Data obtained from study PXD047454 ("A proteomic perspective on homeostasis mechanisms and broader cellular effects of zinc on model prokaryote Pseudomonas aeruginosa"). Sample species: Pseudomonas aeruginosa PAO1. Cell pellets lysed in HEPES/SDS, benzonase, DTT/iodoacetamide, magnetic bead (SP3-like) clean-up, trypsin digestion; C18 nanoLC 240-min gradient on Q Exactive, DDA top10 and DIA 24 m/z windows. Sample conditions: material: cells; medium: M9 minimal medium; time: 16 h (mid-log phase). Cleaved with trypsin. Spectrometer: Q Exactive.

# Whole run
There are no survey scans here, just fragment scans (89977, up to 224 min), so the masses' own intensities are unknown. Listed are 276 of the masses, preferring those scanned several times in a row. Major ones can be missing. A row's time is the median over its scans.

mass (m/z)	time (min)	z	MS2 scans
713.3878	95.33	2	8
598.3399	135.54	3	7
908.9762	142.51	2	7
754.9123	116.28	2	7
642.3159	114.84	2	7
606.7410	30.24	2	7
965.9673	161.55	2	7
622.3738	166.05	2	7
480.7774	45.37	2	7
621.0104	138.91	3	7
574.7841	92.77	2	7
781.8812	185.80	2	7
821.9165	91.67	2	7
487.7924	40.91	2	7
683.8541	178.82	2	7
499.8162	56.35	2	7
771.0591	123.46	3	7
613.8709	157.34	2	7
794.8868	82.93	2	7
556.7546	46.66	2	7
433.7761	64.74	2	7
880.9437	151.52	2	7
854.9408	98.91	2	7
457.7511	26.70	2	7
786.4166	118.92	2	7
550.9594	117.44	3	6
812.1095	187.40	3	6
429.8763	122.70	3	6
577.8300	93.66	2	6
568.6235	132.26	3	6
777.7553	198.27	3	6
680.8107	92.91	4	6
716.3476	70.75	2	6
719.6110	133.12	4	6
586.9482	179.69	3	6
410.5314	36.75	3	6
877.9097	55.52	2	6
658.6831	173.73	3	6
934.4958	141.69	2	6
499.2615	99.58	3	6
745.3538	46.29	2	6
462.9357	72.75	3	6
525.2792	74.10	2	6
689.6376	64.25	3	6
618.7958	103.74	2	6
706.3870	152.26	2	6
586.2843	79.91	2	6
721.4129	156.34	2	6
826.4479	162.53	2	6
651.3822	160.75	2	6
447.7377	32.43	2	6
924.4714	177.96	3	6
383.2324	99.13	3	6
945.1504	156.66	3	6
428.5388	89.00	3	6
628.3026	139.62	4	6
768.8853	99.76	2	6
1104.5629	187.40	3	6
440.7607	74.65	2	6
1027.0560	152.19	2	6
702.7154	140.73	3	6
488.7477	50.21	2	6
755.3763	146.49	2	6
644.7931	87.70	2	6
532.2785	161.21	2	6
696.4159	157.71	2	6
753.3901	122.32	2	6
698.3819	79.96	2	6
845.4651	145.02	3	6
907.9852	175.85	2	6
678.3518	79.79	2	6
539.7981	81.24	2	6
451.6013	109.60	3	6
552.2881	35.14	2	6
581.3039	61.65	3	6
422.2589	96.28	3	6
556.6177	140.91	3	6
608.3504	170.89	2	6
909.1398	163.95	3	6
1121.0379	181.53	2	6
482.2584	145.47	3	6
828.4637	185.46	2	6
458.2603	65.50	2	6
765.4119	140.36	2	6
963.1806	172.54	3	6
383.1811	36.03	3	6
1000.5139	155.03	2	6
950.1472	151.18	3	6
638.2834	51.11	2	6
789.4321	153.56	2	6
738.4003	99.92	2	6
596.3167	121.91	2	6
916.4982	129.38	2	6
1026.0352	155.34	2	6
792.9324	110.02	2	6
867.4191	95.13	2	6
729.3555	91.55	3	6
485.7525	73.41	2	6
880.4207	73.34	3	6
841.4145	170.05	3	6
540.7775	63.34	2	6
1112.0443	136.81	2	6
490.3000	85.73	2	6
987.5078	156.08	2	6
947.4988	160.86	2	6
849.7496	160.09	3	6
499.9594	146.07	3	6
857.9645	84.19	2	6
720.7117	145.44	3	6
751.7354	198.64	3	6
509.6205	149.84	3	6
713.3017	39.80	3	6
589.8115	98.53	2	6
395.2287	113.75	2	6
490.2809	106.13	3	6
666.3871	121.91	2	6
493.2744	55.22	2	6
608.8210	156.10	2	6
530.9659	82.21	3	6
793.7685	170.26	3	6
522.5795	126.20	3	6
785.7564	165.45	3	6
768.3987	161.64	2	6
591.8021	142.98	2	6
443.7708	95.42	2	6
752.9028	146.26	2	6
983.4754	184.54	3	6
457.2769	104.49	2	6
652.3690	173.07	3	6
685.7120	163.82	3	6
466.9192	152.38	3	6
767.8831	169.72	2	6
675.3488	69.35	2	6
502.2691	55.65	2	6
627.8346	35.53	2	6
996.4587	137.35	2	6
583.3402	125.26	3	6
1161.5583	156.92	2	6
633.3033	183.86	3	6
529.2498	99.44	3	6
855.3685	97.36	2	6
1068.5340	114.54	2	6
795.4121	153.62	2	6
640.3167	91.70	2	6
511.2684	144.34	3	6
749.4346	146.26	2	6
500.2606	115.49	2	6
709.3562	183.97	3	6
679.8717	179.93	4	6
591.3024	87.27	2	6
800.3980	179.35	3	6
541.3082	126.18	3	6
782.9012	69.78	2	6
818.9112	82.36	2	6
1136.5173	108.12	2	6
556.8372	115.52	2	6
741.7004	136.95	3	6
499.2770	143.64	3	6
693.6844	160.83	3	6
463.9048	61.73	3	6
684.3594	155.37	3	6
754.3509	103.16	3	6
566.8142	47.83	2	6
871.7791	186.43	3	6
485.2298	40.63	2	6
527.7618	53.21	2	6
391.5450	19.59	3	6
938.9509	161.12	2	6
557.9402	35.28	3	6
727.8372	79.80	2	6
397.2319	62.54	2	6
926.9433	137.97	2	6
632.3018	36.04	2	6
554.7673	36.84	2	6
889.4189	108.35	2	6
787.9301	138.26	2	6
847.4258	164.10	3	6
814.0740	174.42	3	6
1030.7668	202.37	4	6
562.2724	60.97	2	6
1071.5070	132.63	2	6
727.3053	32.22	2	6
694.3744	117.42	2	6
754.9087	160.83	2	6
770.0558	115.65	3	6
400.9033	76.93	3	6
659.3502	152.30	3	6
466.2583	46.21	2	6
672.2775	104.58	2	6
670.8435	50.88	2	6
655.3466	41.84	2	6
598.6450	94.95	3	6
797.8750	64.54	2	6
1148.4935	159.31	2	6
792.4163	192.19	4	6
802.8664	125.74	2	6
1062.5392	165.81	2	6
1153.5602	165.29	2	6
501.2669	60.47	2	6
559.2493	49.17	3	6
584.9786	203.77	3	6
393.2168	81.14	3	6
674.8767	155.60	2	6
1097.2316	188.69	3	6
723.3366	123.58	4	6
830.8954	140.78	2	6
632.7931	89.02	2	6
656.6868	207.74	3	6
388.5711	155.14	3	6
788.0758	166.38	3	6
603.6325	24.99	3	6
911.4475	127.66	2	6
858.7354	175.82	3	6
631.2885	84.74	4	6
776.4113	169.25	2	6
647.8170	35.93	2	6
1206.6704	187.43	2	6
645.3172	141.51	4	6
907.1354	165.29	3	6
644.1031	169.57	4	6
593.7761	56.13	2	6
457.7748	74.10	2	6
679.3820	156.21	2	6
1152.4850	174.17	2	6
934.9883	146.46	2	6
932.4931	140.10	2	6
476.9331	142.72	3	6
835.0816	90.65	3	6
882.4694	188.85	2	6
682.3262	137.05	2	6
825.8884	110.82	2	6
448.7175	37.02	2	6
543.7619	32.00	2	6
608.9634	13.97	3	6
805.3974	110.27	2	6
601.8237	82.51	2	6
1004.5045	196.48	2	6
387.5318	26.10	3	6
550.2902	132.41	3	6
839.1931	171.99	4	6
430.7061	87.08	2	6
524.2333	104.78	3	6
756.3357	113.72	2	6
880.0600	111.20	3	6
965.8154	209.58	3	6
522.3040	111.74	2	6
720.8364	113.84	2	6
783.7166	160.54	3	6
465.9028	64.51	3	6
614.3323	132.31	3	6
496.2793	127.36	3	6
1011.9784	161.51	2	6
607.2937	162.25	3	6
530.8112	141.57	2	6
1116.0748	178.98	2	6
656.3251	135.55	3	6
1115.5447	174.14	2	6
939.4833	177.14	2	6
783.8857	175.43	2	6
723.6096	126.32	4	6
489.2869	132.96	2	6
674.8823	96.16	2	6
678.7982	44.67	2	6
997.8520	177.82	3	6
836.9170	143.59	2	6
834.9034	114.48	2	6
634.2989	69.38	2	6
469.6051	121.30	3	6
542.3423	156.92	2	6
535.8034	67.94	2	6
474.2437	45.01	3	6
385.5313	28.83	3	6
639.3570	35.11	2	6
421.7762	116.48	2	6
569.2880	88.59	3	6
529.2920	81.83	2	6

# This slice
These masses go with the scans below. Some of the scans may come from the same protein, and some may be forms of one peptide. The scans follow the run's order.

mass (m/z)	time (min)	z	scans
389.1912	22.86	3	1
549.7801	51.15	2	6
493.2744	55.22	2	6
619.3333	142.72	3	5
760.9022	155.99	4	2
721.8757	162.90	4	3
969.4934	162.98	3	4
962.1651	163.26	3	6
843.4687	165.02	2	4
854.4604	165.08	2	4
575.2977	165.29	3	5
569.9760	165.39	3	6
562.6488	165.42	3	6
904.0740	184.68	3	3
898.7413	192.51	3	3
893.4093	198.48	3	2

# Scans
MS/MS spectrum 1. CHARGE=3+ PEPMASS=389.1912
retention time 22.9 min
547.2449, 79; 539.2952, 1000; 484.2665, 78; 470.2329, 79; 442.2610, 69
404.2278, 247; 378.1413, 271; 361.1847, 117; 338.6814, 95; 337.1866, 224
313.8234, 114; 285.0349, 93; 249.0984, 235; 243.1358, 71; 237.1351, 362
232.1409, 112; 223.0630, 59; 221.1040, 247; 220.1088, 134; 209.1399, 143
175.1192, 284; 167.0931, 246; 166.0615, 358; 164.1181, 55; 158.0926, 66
Best match: (-17.03)-QHELKADEGR
Confidence: 0.99
From: Trigger factor (tig, Q9I2U2)
Annotated peaks:
ion	m/z
y1-NH3	158.0926
y1	175.1192
a2	221.1040
y2	232.1409
b2	249.0984
y3	361.1847
b3	378.1413
y5	547.2449

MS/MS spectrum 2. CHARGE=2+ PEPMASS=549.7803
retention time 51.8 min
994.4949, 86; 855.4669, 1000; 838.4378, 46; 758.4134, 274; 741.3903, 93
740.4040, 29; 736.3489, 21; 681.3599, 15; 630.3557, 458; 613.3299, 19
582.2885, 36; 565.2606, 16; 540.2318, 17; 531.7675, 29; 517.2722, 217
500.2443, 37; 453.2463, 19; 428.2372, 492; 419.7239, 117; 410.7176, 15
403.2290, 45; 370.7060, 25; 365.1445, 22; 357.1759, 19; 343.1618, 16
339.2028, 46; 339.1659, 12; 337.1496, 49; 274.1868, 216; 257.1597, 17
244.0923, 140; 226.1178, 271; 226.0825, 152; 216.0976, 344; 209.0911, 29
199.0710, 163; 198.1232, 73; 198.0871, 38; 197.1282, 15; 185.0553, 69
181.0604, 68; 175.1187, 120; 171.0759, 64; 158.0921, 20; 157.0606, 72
Best match: NEPQLNEVR
Confidence: 0.99
From: Trigger factor (tig, Q9I2U2)
Annotated peaks:
ion	m/z
y1-NH3	158.0921
y1	175.1187
internal PQ-CO	198.1232
a2	216.0976
b2-H2O	226.0825
internal PQ	226.1178
b2	244.0923
y2-NH3	257.1597
y2	274.1868
internal LNE-H2O	339.1659
internal PQL	339.2028
internal NEV	343.1618
internal LNE	357.1759
y6-H2O++	370.7060
y3	403.2290
y7-NH3++	419.7239
y7++	428.2372
internal PQLN	453.2463
y4-NH3	500.2443
y4	517.2722
b5-NH3	565.2606
b5	582.2885
y5-NH3	613.3299
y5	630.3557
internal PQLNEV	681.3599
y6-H2O	740.4040
y6-NH3	741.3903
y6	758.4134
y7-NH3	838.4378
y7	855.4669

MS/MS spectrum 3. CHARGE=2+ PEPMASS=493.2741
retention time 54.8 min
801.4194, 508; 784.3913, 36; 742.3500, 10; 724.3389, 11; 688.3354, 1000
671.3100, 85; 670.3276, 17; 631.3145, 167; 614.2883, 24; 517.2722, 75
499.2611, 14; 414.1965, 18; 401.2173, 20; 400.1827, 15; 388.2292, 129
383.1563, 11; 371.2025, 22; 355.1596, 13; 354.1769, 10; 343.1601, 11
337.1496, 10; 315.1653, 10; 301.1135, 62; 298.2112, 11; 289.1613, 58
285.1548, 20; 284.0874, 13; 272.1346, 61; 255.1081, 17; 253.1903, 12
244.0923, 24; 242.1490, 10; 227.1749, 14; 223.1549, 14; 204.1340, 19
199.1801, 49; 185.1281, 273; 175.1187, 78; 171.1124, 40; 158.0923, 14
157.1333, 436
Best match: ALIGNEVNR
Confidence: 0.99
From: Trigger factor (tig, Q9I2U2)
Annotated peaks:
ion	m/z
a2	157.1333
y1-NH3	158.0923
internal IG	171.1124
y1	175.1187
b2	185.1281
internal LI-CO	199.1801
internal LI	227.1749
internal NE	244.0923
y2-NH3	272.1346
internal IGN	285.1548
y2	289.1613
b3	298.2112
internal GNE	301.1135
internal NEV	343.1601
y3-NH3	371.2025
y3	388.2292
internal GNEV	400.1827
y7++	401.2173
internal IGNE	414.1965
y4-H2O	499.2611
y4	517.2722
y5-NH3	614.2883
y5	631.3145
y6-H2O	670.3276
y6-NH3	671.3100
y6	688.3354
y7-NH3	784.3913
y7	801.4194

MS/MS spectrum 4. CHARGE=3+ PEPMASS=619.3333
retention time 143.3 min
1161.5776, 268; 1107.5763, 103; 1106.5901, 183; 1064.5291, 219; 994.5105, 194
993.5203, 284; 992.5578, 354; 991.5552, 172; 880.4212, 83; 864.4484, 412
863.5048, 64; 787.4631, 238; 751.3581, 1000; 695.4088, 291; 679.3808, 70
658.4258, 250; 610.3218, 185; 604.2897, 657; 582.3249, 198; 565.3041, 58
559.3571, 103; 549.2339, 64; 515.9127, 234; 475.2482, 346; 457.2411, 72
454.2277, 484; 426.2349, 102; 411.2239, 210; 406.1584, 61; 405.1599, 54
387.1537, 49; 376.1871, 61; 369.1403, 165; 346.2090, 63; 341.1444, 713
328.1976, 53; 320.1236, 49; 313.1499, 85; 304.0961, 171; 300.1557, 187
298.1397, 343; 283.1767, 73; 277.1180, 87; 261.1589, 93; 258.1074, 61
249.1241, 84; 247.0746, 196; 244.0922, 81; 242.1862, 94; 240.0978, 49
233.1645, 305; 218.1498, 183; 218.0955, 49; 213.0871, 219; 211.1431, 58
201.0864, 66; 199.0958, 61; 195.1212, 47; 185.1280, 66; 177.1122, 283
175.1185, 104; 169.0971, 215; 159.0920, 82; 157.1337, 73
Best match: IKPDQLPAELFEEQAK
Confidence: 0.99
From: Trigger factor (tig, Q9I2U2)
Annotated peaks:
ion	m/z
y2	218.1498
b2	242.1862
internal PAE	298.1397
y3-H2O	328.1976
internal PDQ	341.1444
y3	346.2090
internal EEQ-H2O	369.1403
y6++	376.1871
internal EEQ	387.1537
internal FEE	406.1584
internal LPAE	411.2239
internal PDQL	454.2277
y4-H2O	457.2411
y4	475.2482
b5-NH3	565.3041
b5	582.3249
y5	604.2897
b6	695.4088
y6	751.3581
b8	863.5048
y7	864.4484
y9	1064.5291
y10	1161.5776

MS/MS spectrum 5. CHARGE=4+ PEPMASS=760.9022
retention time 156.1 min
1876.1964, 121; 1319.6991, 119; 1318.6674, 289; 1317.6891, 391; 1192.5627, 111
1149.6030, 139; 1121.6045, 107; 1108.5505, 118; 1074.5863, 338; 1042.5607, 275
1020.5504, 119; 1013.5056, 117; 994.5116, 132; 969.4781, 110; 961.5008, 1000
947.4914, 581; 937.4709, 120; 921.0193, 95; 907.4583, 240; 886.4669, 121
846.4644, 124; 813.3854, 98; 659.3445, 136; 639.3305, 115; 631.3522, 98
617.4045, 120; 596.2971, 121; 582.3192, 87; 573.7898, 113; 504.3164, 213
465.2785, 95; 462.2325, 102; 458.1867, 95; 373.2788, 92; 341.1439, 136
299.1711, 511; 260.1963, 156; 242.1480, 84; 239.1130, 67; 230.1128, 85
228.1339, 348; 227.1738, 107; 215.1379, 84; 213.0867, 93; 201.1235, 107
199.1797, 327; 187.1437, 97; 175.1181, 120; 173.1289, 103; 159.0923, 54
Best match: VQAVQQFGGNIKPDQLPAELFEEQAKR
Confidence: 0.90
From: Trigger factor (tig, Q9I2U2)
Annotated peaks:
ion	m/z
y1	175.1181
b2	228.1339
b3	299.1711
internal PDQ	341.1439
internal EEQA	458.1867
y5	631.3522
y11++	659.3445
y7	907.4583
y8	1020.5504
y9	1149.6030
y11	1317.6891
Apparently also in the isolation window: IITHPNFNGNTLDNDIMLIK (3+), giving b2 227.1738, y2 260.1963, y3 373.2788, b4 465.2785, y5 617.4045, y8 961.5008, b9 994.5116, y9 1074.5863, b10 1108.5505

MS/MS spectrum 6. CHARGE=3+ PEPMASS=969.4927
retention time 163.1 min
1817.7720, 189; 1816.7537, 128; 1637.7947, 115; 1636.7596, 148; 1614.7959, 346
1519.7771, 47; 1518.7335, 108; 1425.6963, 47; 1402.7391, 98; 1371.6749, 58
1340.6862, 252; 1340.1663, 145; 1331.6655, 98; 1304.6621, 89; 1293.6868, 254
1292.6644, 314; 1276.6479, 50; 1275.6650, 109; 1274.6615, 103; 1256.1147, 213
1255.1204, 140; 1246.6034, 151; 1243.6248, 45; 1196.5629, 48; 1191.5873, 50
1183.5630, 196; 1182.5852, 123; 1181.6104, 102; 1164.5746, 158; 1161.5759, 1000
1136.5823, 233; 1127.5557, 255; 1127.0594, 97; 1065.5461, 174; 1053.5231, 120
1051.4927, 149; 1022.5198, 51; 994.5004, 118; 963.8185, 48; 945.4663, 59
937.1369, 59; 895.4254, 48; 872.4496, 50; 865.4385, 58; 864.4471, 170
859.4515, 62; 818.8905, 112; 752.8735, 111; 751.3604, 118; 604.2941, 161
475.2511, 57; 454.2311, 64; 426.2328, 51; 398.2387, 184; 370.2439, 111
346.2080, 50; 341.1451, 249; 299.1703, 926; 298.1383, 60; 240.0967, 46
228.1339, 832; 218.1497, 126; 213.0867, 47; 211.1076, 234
Relative to scan 4, this peptide measures about 1050.48 Da heavier. Shared peaks include that scan's y2, y3, y4, y5, y6, y7 and y10.
Best match: VQAVQQFGGNIKPDQLPAELFEEQAK and a sodium ion in place of a proton (+21.982 Da), position not fixed by the fragments
Confidence: 0.90
From: Trigger factor (tig, Q9I2U2)
Annotated peaks:
ion	m/z
b2-NH3	211.1076
y2	218.1497
b2	228.1339
internal PAE	298.1383
b3	299.1703
y3	346.2080
a4	370.2439
b4	398.2387
y4	475.2511
y5	604.2941
y6	751.3604
b14++	752.8735
y14++	818.8905
y7	864.4471
p-NH3+++	963.8185
y19++	1053.5231
y20++	1127.0594
y20++ isotope	1127.5557
y10	1161.5759
y21-NH3++	1182.5852
y22-NH3++	1246.6034
y22++	1255.1204
y11	1274.6615
y11 isotope	1275.6650
y23++	1304.6621
y24-NH3++	1331.6655
y24++	1340.1663
b25-H2O++	1371.6749
b15-H2O	1614.7959
y14	1636.7596

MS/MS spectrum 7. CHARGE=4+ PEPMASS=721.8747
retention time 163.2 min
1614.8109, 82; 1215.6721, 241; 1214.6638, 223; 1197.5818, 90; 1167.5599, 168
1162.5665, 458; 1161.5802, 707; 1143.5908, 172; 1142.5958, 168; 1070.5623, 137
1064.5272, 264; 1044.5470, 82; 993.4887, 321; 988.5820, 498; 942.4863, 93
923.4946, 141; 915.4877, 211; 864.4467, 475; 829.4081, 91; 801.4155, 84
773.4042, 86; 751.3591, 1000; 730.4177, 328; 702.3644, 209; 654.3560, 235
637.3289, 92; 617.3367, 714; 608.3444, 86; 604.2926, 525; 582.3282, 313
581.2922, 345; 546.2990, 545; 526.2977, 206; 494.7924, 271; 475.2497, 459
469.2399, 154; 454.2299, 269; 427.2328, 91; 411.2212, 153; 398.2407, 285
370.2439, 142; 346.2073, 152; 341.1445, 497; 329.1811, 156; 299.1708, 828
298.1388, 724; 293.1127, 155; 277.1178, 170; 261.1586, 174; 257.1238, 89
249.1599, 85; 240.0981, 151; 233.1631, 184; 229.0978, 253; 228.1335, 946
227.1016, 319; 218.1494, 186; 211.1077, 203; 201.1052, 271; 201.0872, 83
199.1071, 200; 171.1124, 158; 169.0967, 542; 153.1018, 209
Relative to scan 6, the neutral mass is about 21.99 Da lighter. The peaks in common include scan 6's b4, y2, y3, y4, y5, y6, y7 and y10.
Best match: VQAVQQFGGNIKPDQLPAELFEEQAK
Confidence: 0.99
From: Trigger factor (tig, Q9I2U2)
Annotated peaks:
ion	m/z
internal PA	169.0967
internal AV	171.1124
internal AE	201.0872
b2-NH3	211.1077
y2	218.1494
b2	228.1335
internal LF-CO	233.1631
internal QQ	257.1238
internal LF	261.1586
internal FE	277.1178
internal PAE	298.1388
b3	299.1708
y3-NH3	329.1811
internal PDQ	341.1445
y3	346.2073
a4	370.2439
b4	398.2407
internal LPAE	411.2212
internal QAVQ	427.2328
internal PDQL	454.2299
internal KPDQ	469.2399
y4	475.2497
b5	526.2977
y10++	581.2922
y5	604.2926
b6-NH3	637.3289
b6	654.3560
y6	751.3591
b7	801.4155
y7	864.4467
y8	993.4887
y9	1064.5272
b11	1142.5958
b11 isotope	1143.5908
y10	1161.5802
y14	1614.8109

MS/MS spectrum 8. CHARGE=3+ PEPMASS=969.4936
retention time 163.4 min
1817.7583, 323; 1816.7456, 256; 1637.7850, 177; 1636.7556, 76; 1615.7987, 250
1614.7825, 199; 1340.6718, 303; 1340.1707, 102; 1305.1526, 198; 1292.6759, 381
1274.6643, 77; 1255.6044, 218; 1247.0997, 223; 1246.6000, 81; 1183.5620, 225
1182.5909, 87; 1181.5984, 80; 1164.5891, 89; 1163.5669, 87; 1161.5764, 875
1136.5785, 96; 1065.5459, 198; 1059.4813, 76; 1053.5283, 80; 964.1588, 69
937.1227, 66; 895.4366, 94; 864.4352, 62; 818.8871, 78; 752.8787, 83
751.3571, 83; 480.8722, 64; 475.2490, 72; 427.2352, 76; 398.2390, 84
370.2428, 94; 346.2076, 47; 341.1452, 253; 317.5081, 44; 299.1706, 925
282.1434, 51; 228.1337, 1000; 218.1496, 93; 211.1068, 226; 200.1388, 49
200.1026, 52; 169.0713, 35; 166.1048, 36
Same precursor as scan 6 and at about the same time. Shared peaks include scan 6's y3, y4, y6, y10, y11, y14++, y19++ and y24++.
Best match: VQAVQQFGGNIKPDQLPAELFEEQAK + a sodium ion in place of a proton (+21.982 Da) (site open)
Confidence: 0.90
From: Trigger factor (tig, Q9I2U2)
Annotated peaks:
ion	m/z
internal QA	200.1026
a2	200.1388
b2-NH3	211.1068
y2	218.1496
b2	228.1337
b3-NH3	282.1434
b3	299.1706
y3	346.2076
a4	370.2428
b4	398.2390
y4	475.2490
y6	751.3571
b14++	752.8787
y14++	818.8871
y19++	1053.5283
y10	1161.5764
y22-NH3++	1246.6000
y22-NH3++ isotope	1247.0997
y11	1274.6643
y24++	1340.1707
y24++ isotope	1340.6718
b15-H2O	1614.7825
b15-H2O isotope	1615.7987

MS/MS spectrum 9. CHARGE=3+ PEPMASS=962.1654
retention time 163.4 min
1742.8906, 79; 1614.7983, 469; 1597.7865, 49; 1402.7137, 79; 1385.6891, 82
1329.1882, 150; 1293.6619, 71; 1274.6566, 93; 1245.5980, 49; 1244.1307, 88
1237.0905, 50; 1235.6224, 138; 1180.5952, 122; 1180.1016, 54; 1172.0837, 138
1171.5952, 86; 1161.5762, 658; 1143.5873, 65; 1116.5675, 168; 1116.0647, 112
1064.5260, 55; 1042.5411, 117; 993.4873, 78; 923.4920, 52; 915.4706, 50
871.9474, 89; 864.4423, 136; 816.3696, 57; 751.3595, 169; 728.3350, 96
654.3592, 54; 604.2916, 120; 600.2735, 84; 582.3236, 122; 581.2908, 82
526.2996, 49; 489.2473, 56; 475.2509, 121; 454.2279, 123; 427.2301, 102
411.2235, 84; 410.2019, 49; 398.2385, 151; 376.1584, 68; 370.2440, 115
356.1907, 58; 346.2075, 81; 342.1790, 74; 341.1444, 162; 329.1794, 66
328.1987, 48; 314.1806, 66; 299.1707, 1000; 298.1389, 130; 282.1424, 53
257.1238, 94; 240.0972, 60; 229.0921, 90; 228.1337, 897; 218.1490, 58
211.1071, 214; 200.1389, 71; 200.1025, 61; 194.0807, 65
The same neutral mass as scan 7, in a different charge state and at about the same time. Shared peaks include that scan's y5, y6, y7, y8, y9, y10, y10++ and y14.
Best match: VQAVQQFGGNIKPDQLPAELFEEQAK
Confidence: 0.99
From: Trigger factor (tig, Q9I2U2)
Annotated peaks:
ion	m/z
internal QA	200.1025
a2	200.1389
b2-NH3	211.1071
y2	218.1490
b2	228.1337
internal GGN	229.0921
internal QQ	257.1238
b3-NH3	282.1424
internal PAE	298.1389
b3	299.1707
y3-H2O	328.1987
y3-NH3	329.1794
internal PDQ	341.1444
internal GGNI	342.1790
y3	346.2075
internal VQQ	356.1907
a4	370.2440
internal FGGN	376.1584
b4	398.2385
internal LPAE	411.2235
internal QAVQ	427.2301
internal PDQL	454.2279
y4	475.2509
b5	526.2996
y10++	581.2908
y5	604.2916
b6	654.3592
y6	751.3595
y7	864.4423
y15++	871.9474
b9	915.4706
y8	993.4873
y19++	1042.5411
y9	1064.5260
y20++	1116.0647
y20++ isotope	1116.5675
y10	1161.5762
y21-NH3++	1171.5952
y21++	1180.1016
y21++ isotope	1180.5952
y22-NH3++	1235.6224
y22++	1244.1307
y11	1274.6566
y23++	1293.6619
y24++	1329.1882
y12-NH3	1385.6891
y12	1402.7137
y14-NH3	1597.7865
y14	1614.7983
y15	1742.8906

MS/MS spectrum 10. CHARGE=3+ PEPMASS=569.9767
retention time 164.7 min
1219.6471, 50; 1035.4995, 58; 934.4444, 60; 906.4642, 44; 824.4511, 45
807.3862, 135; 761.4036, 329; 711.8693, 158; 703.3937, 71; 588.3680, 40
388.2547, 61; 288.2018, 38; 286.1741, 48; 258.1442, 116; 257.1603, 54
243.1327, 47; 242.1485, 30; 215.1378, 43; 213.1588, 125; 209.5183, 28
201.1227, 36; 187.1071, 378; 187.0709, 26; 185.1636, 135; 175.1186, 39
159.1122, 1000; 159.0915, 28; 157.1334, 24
Best match: SVVLEEQVVDTVLQK plus a sodium ion in place of a proton (+21.982 Da), site not determined
Confidence: 0.90
From: Trigger factor (tig, Q9I2U2)
Annotated peaks:
ion	m/z
a2	159.1122
internal VL-CO	185.1636
b2	187.1071
internal TV	201.1227
internal VL	213.1588
internal LQ	242.1485
y2-H2O	257.1603
y2-NH3	258.1442
b3	286.1741
y3	388.2547
y5	588.3680
y6	703.3937
y12++	711.8693
y13++	761.4036
b7	807.3862
b8	906.4642

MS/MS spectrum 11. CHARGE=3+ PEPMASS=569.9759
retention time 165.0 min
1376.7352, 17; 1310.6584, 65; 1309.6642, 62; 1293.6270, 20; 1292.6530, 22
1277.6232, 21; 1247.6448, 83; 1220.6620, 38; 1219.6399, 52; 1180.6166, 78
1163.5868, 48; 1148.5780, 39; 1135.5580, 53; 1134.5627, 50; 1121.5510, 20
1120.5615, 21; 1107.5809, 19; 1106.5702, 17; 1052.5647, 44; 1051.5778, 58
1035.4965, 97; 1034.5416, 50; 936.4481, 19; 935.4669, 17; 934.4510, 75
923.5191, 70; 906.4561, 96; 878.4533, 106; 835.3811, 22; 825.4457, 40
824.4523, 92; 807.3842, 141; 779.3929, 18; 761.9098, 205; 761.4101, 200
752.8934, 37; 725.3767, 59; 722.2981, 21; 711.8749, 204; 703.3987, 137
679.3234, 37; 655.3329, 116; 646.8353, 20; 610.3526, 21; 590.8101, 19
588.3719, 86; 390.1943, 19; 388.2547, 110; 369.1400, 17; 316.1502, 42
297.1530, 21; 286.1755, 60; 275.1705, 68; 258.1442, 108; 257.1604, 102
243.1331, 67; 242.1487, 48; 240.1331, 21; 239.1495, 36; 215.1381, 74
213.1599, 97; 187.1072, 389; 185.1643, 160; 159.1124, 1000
The same precursor as scan 10 and at about the same time. A modification may sit on another residue here, which would move the fragments between the two sites. Recurring here: that scan's b2, b3, y3, y5, y12++ and y13++.
Best match: SVVLEEQVVDTVLQK with a sodium ion in place of a proton (+21.982 Da); the site is not settled
Confidence: 0.90
From: Trigger factor (tig, Q9I2U2)
Annotated peaks:
ion	m/z
a2	159.1124
internal VL-CO	185.1643
b2	187.1072
internal VL	213.1599
internal LE-CO	215.1381
internal LQ	242.1487
internal LE	243.1331
y2-H2O	257.1604
y2-NH3	258.1442
y2	275.1705
b3	286.1755
y3	388.2547
y5	588.3719
y10++	590.8101
y11++	655.3329
y12++	711.8749
y6	725.3767
y13-NH3++	752.8934
y13++	761.4101
y13++ isotope	761.9098
y7	824.4523
y8	923.5191
y9-NH3	1034.5416
y9	1051.5778
b10	1120.5615
y10-NH3	1163.5868
y10	1180.6166
y11	1309.6642
y11 isotope	1310.6584

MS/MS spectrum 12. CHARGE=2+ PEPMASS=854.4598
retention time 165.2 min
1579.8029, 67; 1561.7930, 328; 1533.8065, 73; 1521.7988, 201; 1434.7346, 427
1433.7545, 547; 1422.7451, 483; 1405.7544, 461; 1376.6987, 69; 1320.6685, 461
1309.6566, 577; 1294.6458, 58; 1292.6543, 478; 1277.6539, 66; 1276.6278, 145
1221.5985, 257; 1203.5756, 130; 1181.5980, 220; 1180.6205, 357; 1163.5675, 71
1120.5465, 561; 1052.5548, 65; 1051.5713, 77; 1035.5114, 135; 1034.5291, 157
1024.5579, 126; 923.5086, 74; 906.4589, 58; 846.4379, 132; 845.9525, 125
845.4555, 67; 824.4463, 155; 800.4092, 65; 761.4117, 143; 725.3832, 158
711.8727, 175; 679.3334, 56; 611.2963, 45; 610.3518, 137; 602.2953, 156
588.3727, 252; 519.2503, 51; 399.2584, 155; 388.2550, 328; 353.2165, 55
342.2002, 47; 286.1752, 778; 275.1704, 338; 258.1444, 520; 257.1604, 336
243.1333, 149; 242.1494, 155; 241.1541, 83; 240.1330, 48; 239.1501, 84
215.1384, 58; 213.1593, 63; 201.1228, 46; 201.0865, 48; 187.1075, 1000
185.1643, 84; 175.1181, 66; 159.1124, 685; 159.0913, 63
The same neutral mass as scan 11, in a different charge state and at about the same time. The peaks in common include that scan's y6, y7, y8, y9, y10, y11, y12++ and y13++.
Best match: SVVLEEQVVDTVLQK with a sodium ion in place of a proton (+21.982 Da) (unlocalised)
Confidence: 0.90
From: Trigger factor (tig, Q9I2U2)
Annotated peaks:
ion	m/z
a2	159.1124
internal VL-CO	185.1643
b2	187.1075
internal TV	201.1228
internal VL	213.1593
internal LE-CO	215.1384
internal LQ	242.1494
internal LE	243.1333
y2-H2O	257.1604
y2-NH3	258.1444
y2	275.1704
b3	286.1752
internal VLE	342.2002
y3	388.2550
b4	399.2584
y5	588.3727
y12++	711.8727
y6	725.3832
y13++	761.4117
y7	824.4463
p-H2O++	845.4555
p-NH3++	845.9525
y8	923.5086
y9-NH3	1034.5291
y9	1051.5713
b10	1120.5465
y10	1180.6205
b11-H2O	1203.5756
b11	1221.5985
y11-NH3	1292.6543
y11	1309.6566
b12	1320.6685
a13	1405.7544
y12	1422.7451
b13	1433.7545
y13	1521.7988
a14	1533.8065
b14	1561.7930

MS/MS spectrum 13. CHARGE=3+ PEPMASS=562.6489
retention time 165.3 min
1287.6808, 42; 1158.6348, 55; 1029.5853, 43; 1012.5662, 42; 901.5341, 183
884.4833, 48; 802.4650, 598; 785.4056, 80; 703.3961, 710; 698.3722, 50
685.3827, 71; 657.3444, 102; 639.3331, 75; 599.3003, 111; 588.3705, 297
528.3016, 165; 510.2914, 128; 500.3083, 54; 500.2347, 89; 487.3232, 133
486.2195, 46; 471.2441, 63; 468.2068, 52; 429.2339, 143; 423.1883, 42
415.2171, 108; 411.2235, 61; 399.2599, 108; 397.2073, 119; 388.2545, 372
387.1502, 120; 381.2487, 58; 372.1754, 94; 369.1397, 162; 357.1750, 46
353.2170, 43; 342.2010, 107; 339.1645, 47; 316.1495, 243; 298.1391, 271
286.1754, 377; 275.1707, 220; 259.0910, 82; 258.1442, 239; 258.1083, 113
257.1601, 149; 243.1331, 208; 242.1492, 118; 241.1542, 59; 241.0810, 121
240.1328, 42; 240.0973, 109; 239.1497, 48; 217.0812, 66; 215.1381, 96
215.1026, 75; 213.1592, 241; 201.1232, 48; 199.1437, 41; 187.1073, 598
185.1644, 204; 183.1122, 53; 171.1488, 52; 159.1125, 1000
Against scan 12, this peptide measures about 21.98 Da lighter. Shared peaks include that scan's b2, b3, b4, y2, y3 and y5. Moved by the same mass: scan 12's y6 to 703.3961, y7 to 802.4650, y8 to 901.5341, y9 to 1029.5853, y10 to 1158.6348.
Best match: SVVLEEQVVDTVLQK
Confidence: 0.99
From: Trigger factor (tig, Q9I2U2)
Annotated peaks:
ion	m/z
a2	159.1125
internal VV-CO	171.1488
internal TV-H2O	183.1122
internal VL-CO	185.1644
b2	187.1073
internal VV	199.1437
internal TV	201.1232
internal VL	213.1592
internal VD	215.1026
internal LE-CO	215.1381
internal DT	217.0812
internal EQ-H2O	240.0973
internal EE-H2O	241.0810
internal LQ	242.1492
internal LE	243.1331
y2-H2O	257.1601
internal EQ	258.1083
y2-NH3	258.1442
internal EE	259.0910
y2	275.1707
b3	286.1754
internal VDT-H2O	298.1391
internal VDT	316.1495
internal EQV-H2O	339.1645
internal VLE	342.2010
internal EQV	357.1750
internal EEQ-H2O	369.1397
internal LEE	372.1754
b4-H2O	381.2487
internal EEQ	387.1502
y3	388.2545
b4	399.2599
internal VVDT	415.2171
internal DTVL	429.2339
internal VLEE	471.2441
internal EEQV	486.2195
y4	487.3232
internal LEEQ	500.2347
a5	500.3083
b5-H2O	510.2914
b5	528.3016
y5	588.3705
b6-H2O	639.3331
b6	657.3444
y6-H2O	685.3827
y6	703.3961
b7	785.4056
y7	802.4650
y8	901.5341
y9-NH3	1012.5662
y9	1029.5853
y10	1158.6348
y11	1287.6808

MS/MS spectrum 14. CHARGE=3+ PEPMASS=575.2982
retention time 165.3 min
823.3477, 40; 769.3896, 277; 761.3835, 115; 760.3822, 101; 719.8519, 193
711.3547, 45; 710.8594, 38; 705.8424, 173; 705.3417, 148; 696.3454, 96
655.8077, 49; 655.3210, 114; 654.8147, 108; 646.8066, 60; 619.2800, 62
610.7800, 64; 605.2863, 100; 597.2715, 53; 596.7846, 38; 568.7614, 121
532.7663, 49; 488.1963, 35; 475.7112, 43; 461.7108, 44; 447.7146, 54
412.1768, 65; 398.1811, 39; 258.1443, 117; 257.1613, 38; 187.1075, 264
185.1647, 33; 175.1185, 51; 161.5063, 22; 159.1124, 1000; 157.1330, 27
Best match: SVVLEEQVVDTVLQK with a calcium ion in place of two protons (+37.947 Da) (unlocalised)
Confidence: 0.40
Alternative assignments: other, probability 0.60
From: Trigger factor (tig, Q9I2U2), if the peptide is right
Annotated peaks:
ion	m/z
a2	159.1124
b2	187.1075
y2-H2O	257.1613
y2-NH3	258.1443
y11-NH3++	654.8147
y11-NH3++ isotope	655.3210
y12-H2O++	710.8594
y12-NH3++	711.3547
y12++	719.8519
y13-H2O++	760.3822
y13++	769.3896
b7	823.3477

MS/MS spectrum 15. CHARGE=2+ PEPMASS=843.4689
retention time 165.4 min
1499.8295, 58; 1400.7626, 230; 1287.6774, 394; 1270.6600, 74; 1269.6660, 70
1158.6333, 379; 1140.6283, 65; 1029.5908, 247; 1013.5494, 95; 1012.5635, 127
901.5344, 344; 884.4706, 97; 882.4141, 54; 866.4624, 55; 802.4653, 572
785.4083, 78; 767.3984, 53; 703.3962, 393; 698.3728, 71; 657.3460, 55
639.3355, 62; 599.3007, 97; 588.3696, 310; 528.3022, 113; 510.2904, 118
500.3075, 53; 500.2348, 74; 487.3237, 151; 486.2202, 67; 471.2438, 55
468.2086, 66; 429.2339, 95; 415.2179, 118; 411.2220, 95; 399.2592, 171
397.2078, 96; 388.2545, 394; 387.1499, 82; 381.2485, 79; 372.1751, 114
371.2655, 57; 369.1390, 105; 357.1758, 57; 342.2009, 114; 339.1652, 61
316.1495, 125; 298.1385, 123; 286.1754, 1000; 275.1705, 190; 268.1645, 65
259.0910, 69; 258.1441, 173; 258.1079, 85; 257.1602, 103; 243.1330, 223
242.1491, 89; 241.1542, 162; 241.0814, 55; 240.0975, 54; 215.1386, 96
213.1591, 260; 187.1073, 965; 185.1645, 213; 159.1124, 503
Same neutral mass as scan 13, at another charge and at about the same time. Shared peaks include that scan's y4, y5, y6, y7, y8, y9, y10 and y11.
Best match: SVVLEEQVVDTVLQK
Confidence: 0.99
From: Trigger factor (tig, Q9I2U2)
Annotated peaks:
ion	m/z
a2	159.1124
internal VL-CO	185.1645
b2	187.1073
internal VL	213.1591
internal LE-CO	215.1386
internal EQ-H2O	240.0975
internal EE-H2O	241.0814
internal LQ	242.1491
internal LE	243.1330
y2-H2O	257.1602
internal EQ	258.1079
y2-NH3	258.1441
internal EE	259.0910
b3-H2O	268.1645
y2	275.1705
b3	286.1754
internal VDT-H2O	298.1385
internal VDT	316.1495
internal EQV-H2O	339.1652
internal VLE	342.2009
internal EQV	357.1758
internal EEQ-H2O	369.1390
a4	371.2655
internal LEE	372.1751
b4-H2O	381.2485
internal EEQ	387.1499
y3	388.2545
b4	399.2592
internal VVDT	415.2179
internal DTVL	429.2339
internal VLEE	471.2438
internal EEQV	486.2202
y4	487.3237
internal LEEQ	500.2348
a5	500.3075
b5-H2O	510.2904
b5	528.3022
y5	588.3696
b6-H2O	639.3355
b6	657.3460
y6	703.3962
b7-H2O	767.3984
b7	785.4083
y7	802.4653
b8-H2O	866.4624
b8	884.4706
y8	901.5344
y9-NH3	1012.5635
y9	1029.5908
y10-H2O	1140.6283
y10	1158.6333
y11-H2O	1269.6660
y11-NH3	1270.6600
y11	1287.6774
y12	1400.7626
y13	1499.8295

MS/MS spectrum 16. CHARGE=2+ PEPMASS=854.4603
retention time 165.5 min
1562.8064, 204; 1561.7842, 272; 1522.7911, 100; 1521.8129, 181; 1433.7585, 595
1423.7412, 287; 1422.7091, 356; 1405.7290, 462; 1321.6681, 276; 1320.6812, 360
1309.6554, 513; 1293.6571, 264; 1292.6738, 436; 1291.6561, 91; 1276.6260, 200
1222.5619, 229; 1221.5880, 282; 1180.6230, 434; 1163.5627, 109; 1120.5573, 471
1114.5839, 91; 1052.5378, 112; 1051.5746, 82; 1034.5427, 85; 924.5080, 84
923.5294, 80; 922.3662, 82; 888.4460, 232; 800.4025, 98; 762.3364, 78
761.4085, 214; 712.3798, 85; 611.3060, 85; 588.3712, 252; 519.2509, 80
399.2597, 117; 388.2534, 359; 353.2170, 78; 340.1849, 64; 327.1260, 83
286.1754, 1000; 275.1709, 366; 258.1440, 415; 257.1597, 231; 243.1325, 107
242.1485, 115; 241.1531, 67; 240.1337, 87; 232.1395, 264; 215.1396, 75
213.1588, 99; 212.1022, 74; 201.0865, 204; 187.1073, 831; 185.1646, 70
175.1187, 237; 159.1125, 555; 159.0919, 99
The same neutral mass as scan 11, at another charge and at about the same time. The peaks in common include that scan's y2, y3, y5, y8, y9, y10, y11 and y13++.
Best match: SVVLEEQVVDTVLQK, carrying a sodium ion in place of a proton (+21.982 Da) at an undetermined site
Confidence: 0.90
From: Trigger factor (tig, Q9I2U2)
Annotated peaks:
ion	m/z
a2	159.1125
internal VL-CO	185.1646
b2	187.1073
internal VL	213.1588
internal LE-CO	215.1396
internal LQ	242.1485
internal LE	243.1325
y2-H2O	257.1597
y2-NH3	258.1440
y2	275.1709
b3	286.1754
y3	388.2534
b4	399.2597
y5	588.3712
y13++	761.4085
y8	923.5294
y9-NH3	1034.5427
y9	1051.5746
b10	1120.5573
y10	1180.6230
b11	1221.5880
y11-H2O	1291.6561
a12	1292.6738
y11	1309.6554
b12	1320.6812
y12-NH3	1405.7290
b13	1433.7585
y13	1521.8129
b14	1561.7842

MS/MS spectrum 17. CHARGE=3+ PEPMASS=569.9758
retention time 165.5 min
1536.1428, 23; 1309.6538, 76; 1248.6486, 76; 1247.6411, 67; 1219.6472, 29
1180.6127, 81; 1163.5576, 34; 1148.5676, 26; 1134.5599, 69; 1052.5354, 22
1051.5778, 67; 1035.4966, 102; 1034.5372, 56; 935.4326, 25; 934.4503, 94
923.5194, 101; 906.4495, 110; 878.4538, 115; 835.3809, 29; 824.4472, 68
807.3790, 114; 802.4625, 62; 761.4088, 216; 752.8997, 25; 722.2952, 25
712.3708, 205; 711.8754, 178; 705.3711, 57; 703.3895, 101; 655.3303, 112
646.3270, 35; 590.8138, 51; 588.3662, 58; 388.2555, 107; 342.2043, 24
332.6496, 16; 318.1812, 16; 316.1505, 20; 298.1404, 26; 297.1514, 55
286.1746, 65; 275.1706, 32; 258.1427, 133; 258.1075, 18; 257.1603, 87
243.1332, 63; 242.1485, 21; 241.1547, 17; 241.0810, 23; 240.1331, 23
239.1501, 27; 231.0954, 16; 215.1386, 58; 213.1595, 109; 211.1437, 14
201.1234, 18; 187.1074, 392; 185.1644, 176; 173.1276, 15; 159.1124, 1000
Same precursor as scan 11. A modification may sit on another residue here, which would move the fragments between the two sites. Shared peaks include scan 11's y3, y5, y10, y10++, y11, y11++, y12++ and y13++.
Best match: SVVLEEQVVDTVLQK, carrying a sodium ion in place of a proton (+21.982 Da) at an undetermined site
Confidence: 0.90
From: Trigger factor (tig, Q9I2U2)
Annotated peaks:
ion	m/z
a2	159.1124
internal TV-CO	173.1276
internal VL-CO	185.1644
b2	187.1074
internal TV	201.1234
internal VL	213.1595
internal LE-CO	215.1386
internal LQ	242.1485
internal LE	243.1332
y2-H2O	257.1603
y2-NH3	258.1427
y2	275.1706
b3	286.1746
internal VDT-H2O	298.1404
internal VDT	316.1505
y3	388.2555
y5	588.3662
y10++	590.8138
y11-H2O++	646.3270
y11++	655.3303
y6	703.3895
y12++	711.8754
y12++ isotope	712.3708
y13-NH3++	752.8997
y13++	761.4088
y7	802.4625
b7	807.3790
a8	878.4538
b8	906.4495
y10	1180.6127
y11	1309.6538

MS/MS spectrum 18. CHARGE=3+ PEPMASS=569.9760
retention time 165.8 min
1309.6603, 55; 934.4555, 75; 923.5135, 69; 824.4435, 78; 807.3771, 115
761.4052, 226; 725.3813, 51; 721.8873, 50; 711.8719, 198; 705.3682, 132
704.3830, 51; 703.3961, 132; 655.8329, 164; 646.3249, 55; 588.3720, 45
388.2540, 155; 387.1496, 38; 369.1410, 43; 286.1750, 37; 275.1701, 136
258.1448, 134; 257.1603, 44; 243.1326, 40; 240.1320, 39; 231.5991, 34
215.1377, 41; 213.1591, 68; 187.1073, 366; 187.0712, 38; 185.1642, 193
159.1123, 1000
Same neutral mass as scan 16, at another charge and at about the same time. The peaks in common include scan 16's b2, b3, y2, y3, y5, y8, y11 and y13++.
Best match: SVVLEEQVVDTVLQK plus a sodium ion in place of a proton (+21.982 Da), site not determined
Confidence: 0.90
From: Trigger factor (tig, Q9I2U2)
Annotated peaks:
ion	m/z
a2	159.1123
internal VL-CO	185.1642
b2	187.1073
internal VL	213.1591
internal LE-CO	215.1377
internal LE	243.1326
y2-H2O	257.1603
y2-NH3	258.1448
y2	275.1701
b3	286.1750
internal EEQ-H2O	369.1410
internal EEQ	387.1496
y3	388.2540
y5	588.3720
y11-H2O++	646.3249
y12++	711.8719
y6	725.3813
y13++	761.4052
y7	824.4435
y8	923.5135
y11	1309.6603

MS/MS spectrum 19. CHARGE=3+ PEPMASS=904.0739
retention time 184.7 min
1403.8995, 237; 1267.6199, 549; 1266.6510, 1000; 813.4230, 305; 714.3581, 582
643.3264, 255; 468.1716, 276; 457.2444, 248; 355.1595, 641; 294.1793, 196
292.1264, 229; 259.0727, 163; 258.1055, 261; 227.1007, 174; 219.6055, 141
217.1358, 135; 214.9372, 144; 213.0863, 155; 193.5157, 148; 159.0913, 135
Best match: EM(+15.99)IEEM(+15.99)ASAYQEPEQVVAWYFK
Confidence: 0.90
From: Trigger factor (tig, Q9I2U2)
Annotated peaks:
ion	m/z
imm(W)	159.0913
b2-CH4SO	213.0863
internal EP	227.1007
internal QE	258.1055
b2-H2O	259.0727
internal YQ	292.1264
y2	294.1793
internal QEP	355.1595
y3	457.2444
y4	643.3264
y5	714.3581
y6	813.4230
y10	1266.6510

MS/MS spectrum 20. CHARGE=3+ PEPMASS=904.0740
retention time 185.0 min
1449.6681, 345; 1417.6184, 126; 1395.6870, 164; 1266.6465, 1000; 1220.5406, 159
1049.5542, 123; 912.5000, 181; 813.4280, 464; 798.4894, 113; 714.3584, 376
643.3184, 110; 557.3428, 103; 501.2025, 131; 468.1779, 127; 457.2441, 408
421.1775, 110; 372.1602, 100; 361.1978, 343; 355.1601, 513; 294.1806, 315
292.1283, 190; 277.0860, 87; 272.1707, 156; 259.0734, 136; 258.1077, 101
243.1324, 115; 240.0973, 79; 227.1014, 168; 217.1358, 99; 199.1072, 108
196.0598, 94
The same precursor as scan 19 and at about the same time. Shared peaks include scan 19's y2, y3, y4, y5, y6 and y10.
Best match: EM(+15.99)IEEM(+15.99)ASAYQEPEQVVAWYFK
Confidence: 0.90
From: Trigger factor (tig, Q9I2U2)
Annotated peaks:
ion	m/z
internal EP-CO	199.1072
internal EP	227.1014
internal QE-H2O	240.0973
internal IE	243.1324
internal QE	258.1077
b2-H2O	259.0734
b2	277.0860
internal YQ	292.1283
y2	294.1806
internal QEP	355.1601
b3-H2O	372.1602
y3	457.2441
b4-H2O	501.2025
y4	643.3184
y5	714.3584
y6	813.4280
y7	912.5000
y10	1266.6465
y11	1395.6870

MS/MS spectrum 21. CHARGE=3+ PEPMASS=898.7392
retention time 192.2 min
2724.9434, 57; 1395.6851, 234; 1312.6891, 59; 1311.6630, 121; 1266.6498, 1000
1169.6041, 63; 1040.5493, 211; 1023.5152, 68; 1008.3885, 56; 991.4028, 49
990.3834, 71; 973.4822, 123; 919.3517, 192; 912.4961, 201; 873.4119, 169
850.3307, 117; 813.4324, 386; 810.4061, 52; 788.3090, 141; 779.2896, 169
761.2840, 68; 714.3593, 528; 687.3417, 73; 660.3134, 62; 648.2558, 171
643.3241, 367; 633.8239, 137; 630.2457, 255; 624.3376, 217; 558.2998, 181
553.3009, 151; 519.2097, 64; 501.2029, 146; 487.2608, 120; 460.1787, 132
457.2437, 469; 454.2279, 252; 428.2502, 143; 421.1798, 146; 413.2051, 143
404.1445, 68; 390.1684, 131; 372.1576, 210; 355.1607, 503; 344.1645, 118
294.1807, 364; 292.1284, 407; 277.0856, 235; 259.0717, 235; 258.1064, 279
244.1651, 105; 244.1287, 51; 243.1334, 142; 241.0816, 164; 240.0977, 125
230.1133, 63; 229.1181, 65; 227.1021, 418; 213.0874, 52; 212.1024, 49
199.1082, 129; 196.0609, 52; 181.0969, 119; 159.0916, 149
Compared with scan 19, this peptide measures about 16.00 Da lighter. Recurring here: that scan's y2, y3, y4, y5, y6 and y10.
Best match: EM(+15.99)IEEMASAYQEPEQVVAWYFK
Confidence: 0.99
From: Trigger factor (tig, Q9I2U2)
Annotated peaks:
ion	m/z
imm(W)	159.0916
internal EP-CO	199.1082
internal ASA-H2O	212.1024
b2-CH4SO	213.0874
internal EP	227.1021
internal ASA	230.1133
internal QE-H2O	240.0977
internal IE	243.1334
internal QE	258.1064
b2-H2O	259.0717
b2	277.0856
internal YQ	292.1284
y2	294.1807
internal QEP	355.1607
b3-H2O	372.1576
b3	390.1684
internal PEQV	454.2279
y3	457.2437
b4-H2O	501.2029
b4	519.2097
internal PEQVV	553.3009
internal PEQVVA	624.3376
b5-H2O	630.2457
y10++	633.8239
y4	643.3241
b5	648.2558
y5	714.3593
b6-H2O	761.2840
b6	779.2896
y6	813.4324
b7	850.3307
y7	912.4961
b8-H2O	919.3517
b9-H2O	990.3834
b9	1008.3885
y8-NH3	1023.5152
y8	1040.5493
y9	1169.6041
y10	1266.6498
y11	1395.6851
Apparently also in the isolation window: HAHFVLDGSGPAELEAPSLDAYPEIVWEAGPSAR (4+), giving y5 487.2608, y6 558.2998, y7 687.3417, y12 1311.6630

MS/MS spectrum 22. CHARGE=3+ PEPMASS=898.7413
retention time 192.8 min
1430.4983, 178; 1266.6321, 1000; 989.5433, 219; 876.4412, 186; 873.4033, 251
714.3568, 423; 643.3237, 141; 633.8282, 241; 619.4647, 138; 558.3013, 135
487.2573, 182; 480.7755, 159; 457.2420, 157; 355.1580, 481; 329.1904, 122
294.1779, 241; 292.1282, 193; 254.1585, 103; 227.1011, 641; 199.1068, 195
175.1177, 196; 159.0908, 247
Best match: EMIEEM(+15.99)ASAYQEPEQVVAWYFK
Confidence: 0.35
Alternative assignments: EM(+15.99)IEEMASAYQEPEQVVAWYFK, probability 0.20; other, probability 0.45
From: Trigger factor (tig, Q9I2U2), if the peptide is right
Annotated peaks for the first candidate:
ion	m/z
imm(W)	159.0908
internal EP-CO	199.1068
internal EP	227.1011
internal YQ	292.1282
y2	294.1779
internal QEP	355.1580
y3	457.2420
y10++	633.8282
y4	643.3237
y5	714.3568
y10	1266.6321

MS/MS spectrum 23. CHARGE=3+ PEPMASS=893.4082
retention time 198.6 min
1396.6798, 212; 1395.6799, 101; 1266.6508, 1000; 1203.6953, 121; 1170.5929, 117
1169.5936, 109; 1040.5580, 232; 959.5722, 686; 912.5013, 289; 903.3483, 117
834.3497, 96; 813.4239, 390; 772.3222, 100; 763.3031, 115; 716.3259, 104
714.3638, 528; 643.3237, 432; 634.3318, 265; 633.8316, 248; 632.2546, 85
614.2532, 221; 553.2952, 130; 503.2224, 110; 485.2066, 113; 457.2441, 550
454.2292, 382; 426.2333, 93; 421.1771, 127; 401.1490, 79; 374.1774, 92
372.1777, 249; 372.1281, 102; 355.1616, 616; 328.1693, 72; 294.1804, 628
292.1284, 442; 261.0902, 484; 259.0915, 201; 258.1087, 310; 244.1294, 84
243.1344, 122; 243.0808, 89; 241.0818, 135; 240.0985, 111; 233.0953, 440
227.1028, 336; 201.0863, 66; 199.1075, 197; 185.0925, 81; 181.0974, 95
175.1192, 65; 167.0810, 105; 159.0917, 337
Against scan 21, this peptide measures about 15.99 Da lighter. Recurring here: scan 21's y5, y6, y7, y8, y9, y10, y10++ and y11. Shifted by that mass: that scan's b2 to 261.0902, b3 to 374.1774, b4 to 503.2224, b5 to 632.2546, b6 to 763.3031.
Best match: EMIEEMASAYQEPEQVVAWYFK
Confidence: 0.99
From: Trigger factor (tig, Q9I2U2)
Annotated peaks:
ion	m/z
imm(W)	159.0917
internal EP-CO	199.1075
internal EP	227.1028
a2	233.0953
internal QE-H2O	240.0985
internal EE-H2O	241.0818
b2-H2O	243.0808
internal IE	243.1344
internal QE	258.1087
internal EE	259.0915
b2	261.0902
internal YQ	292.1284
y2	294.1804
internal QEP	355.1616
internal IEE	372.1777
b3	374.1774
internal PEQV	454.2292
y3	457.2441
b4-H2O	485.2066
b4	503.2224
internal PEQVV	553.2952
b5-H2O	614.2532
b5	632.2546
y10++	633.8316
y10++ isotope	634.3318
y4	643.3237
y5	714.3638
b6	763.3031
y6	813.4239
b7	834.3497
b8-H2O	903.3483
y7	912.5013
y8	1040.5580
y9	1169.5936
y9 isotope	1170.5929
y10	1266.6508
y11	1395.6799

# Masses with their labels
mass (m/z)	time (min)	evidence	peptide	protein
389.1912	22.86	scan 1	(-17.03)-QHELKADEGR	tig
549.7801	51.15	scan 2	NEPQLNEVR	tig
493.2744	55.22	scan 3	ALIGNEVNR	tig
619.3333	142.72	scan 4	IKPDQLPAELFEEQAK	tig
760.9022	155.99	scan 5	VQAVQQFGGNIKPDQLPAELFEEQAKR	tig
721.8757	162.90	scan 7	VQAVQQFGGNIKPDQLPAELFEEQAK	tig
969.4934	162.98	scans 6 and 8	VQAVQQFGGNIKPDQLPAELFEEQAK with a sodium ion in place of a proton (+21.982 Da); the site is not settled	tig
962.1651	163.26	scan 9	VQAVQQFGGNIKPDQLPAELFEEQAK	tig
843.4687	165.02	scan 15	SVVLEEQVVDTVLQK	tig
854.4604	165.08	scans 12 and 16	SVVLEEQVVDTVLQK plus a sodium ion in place of a proton (+21.982 Da), site not determined	tig
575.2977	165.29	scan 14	SVVLEEQVVDTVLQK with a calcium ion in place of two protons (+37.947 Da) (unlocalised) (only a guess)	tig, if the peptide is right
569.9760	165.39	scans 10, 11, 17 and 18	SVVLEEQVVDTVLQK, carrying a sodium ion in place of a proton (+21.982 Da) at an undetermined site	tig
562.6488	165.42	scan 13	SVVLEEQVVDTVLQK	tig
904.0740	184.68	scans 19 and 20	EM(+15.99)IEEM(+15.99)ASAYQEPEQVVAWYFK	tig
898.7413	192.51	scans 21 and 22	EM(+15.99)IEEMASAYQEPEQVVAWYFK	tig
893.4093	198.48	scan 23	EMIEEMASAYQEPEQVVAWYFK	tig

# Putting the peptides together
- Scans 1, 2, 3, 4, 5, 6, 7, 8, 9, 10, 11, 12, 13, 15, 16, 17, 18, 19, 20, 21 and 23: 8 peptides of Trigger factor (tig, Q9I2U2). These scans cover residues 305-313, 316-342, 356-365 and 368-413 of its 436 residues. Scans 14 and 22 may belong here too.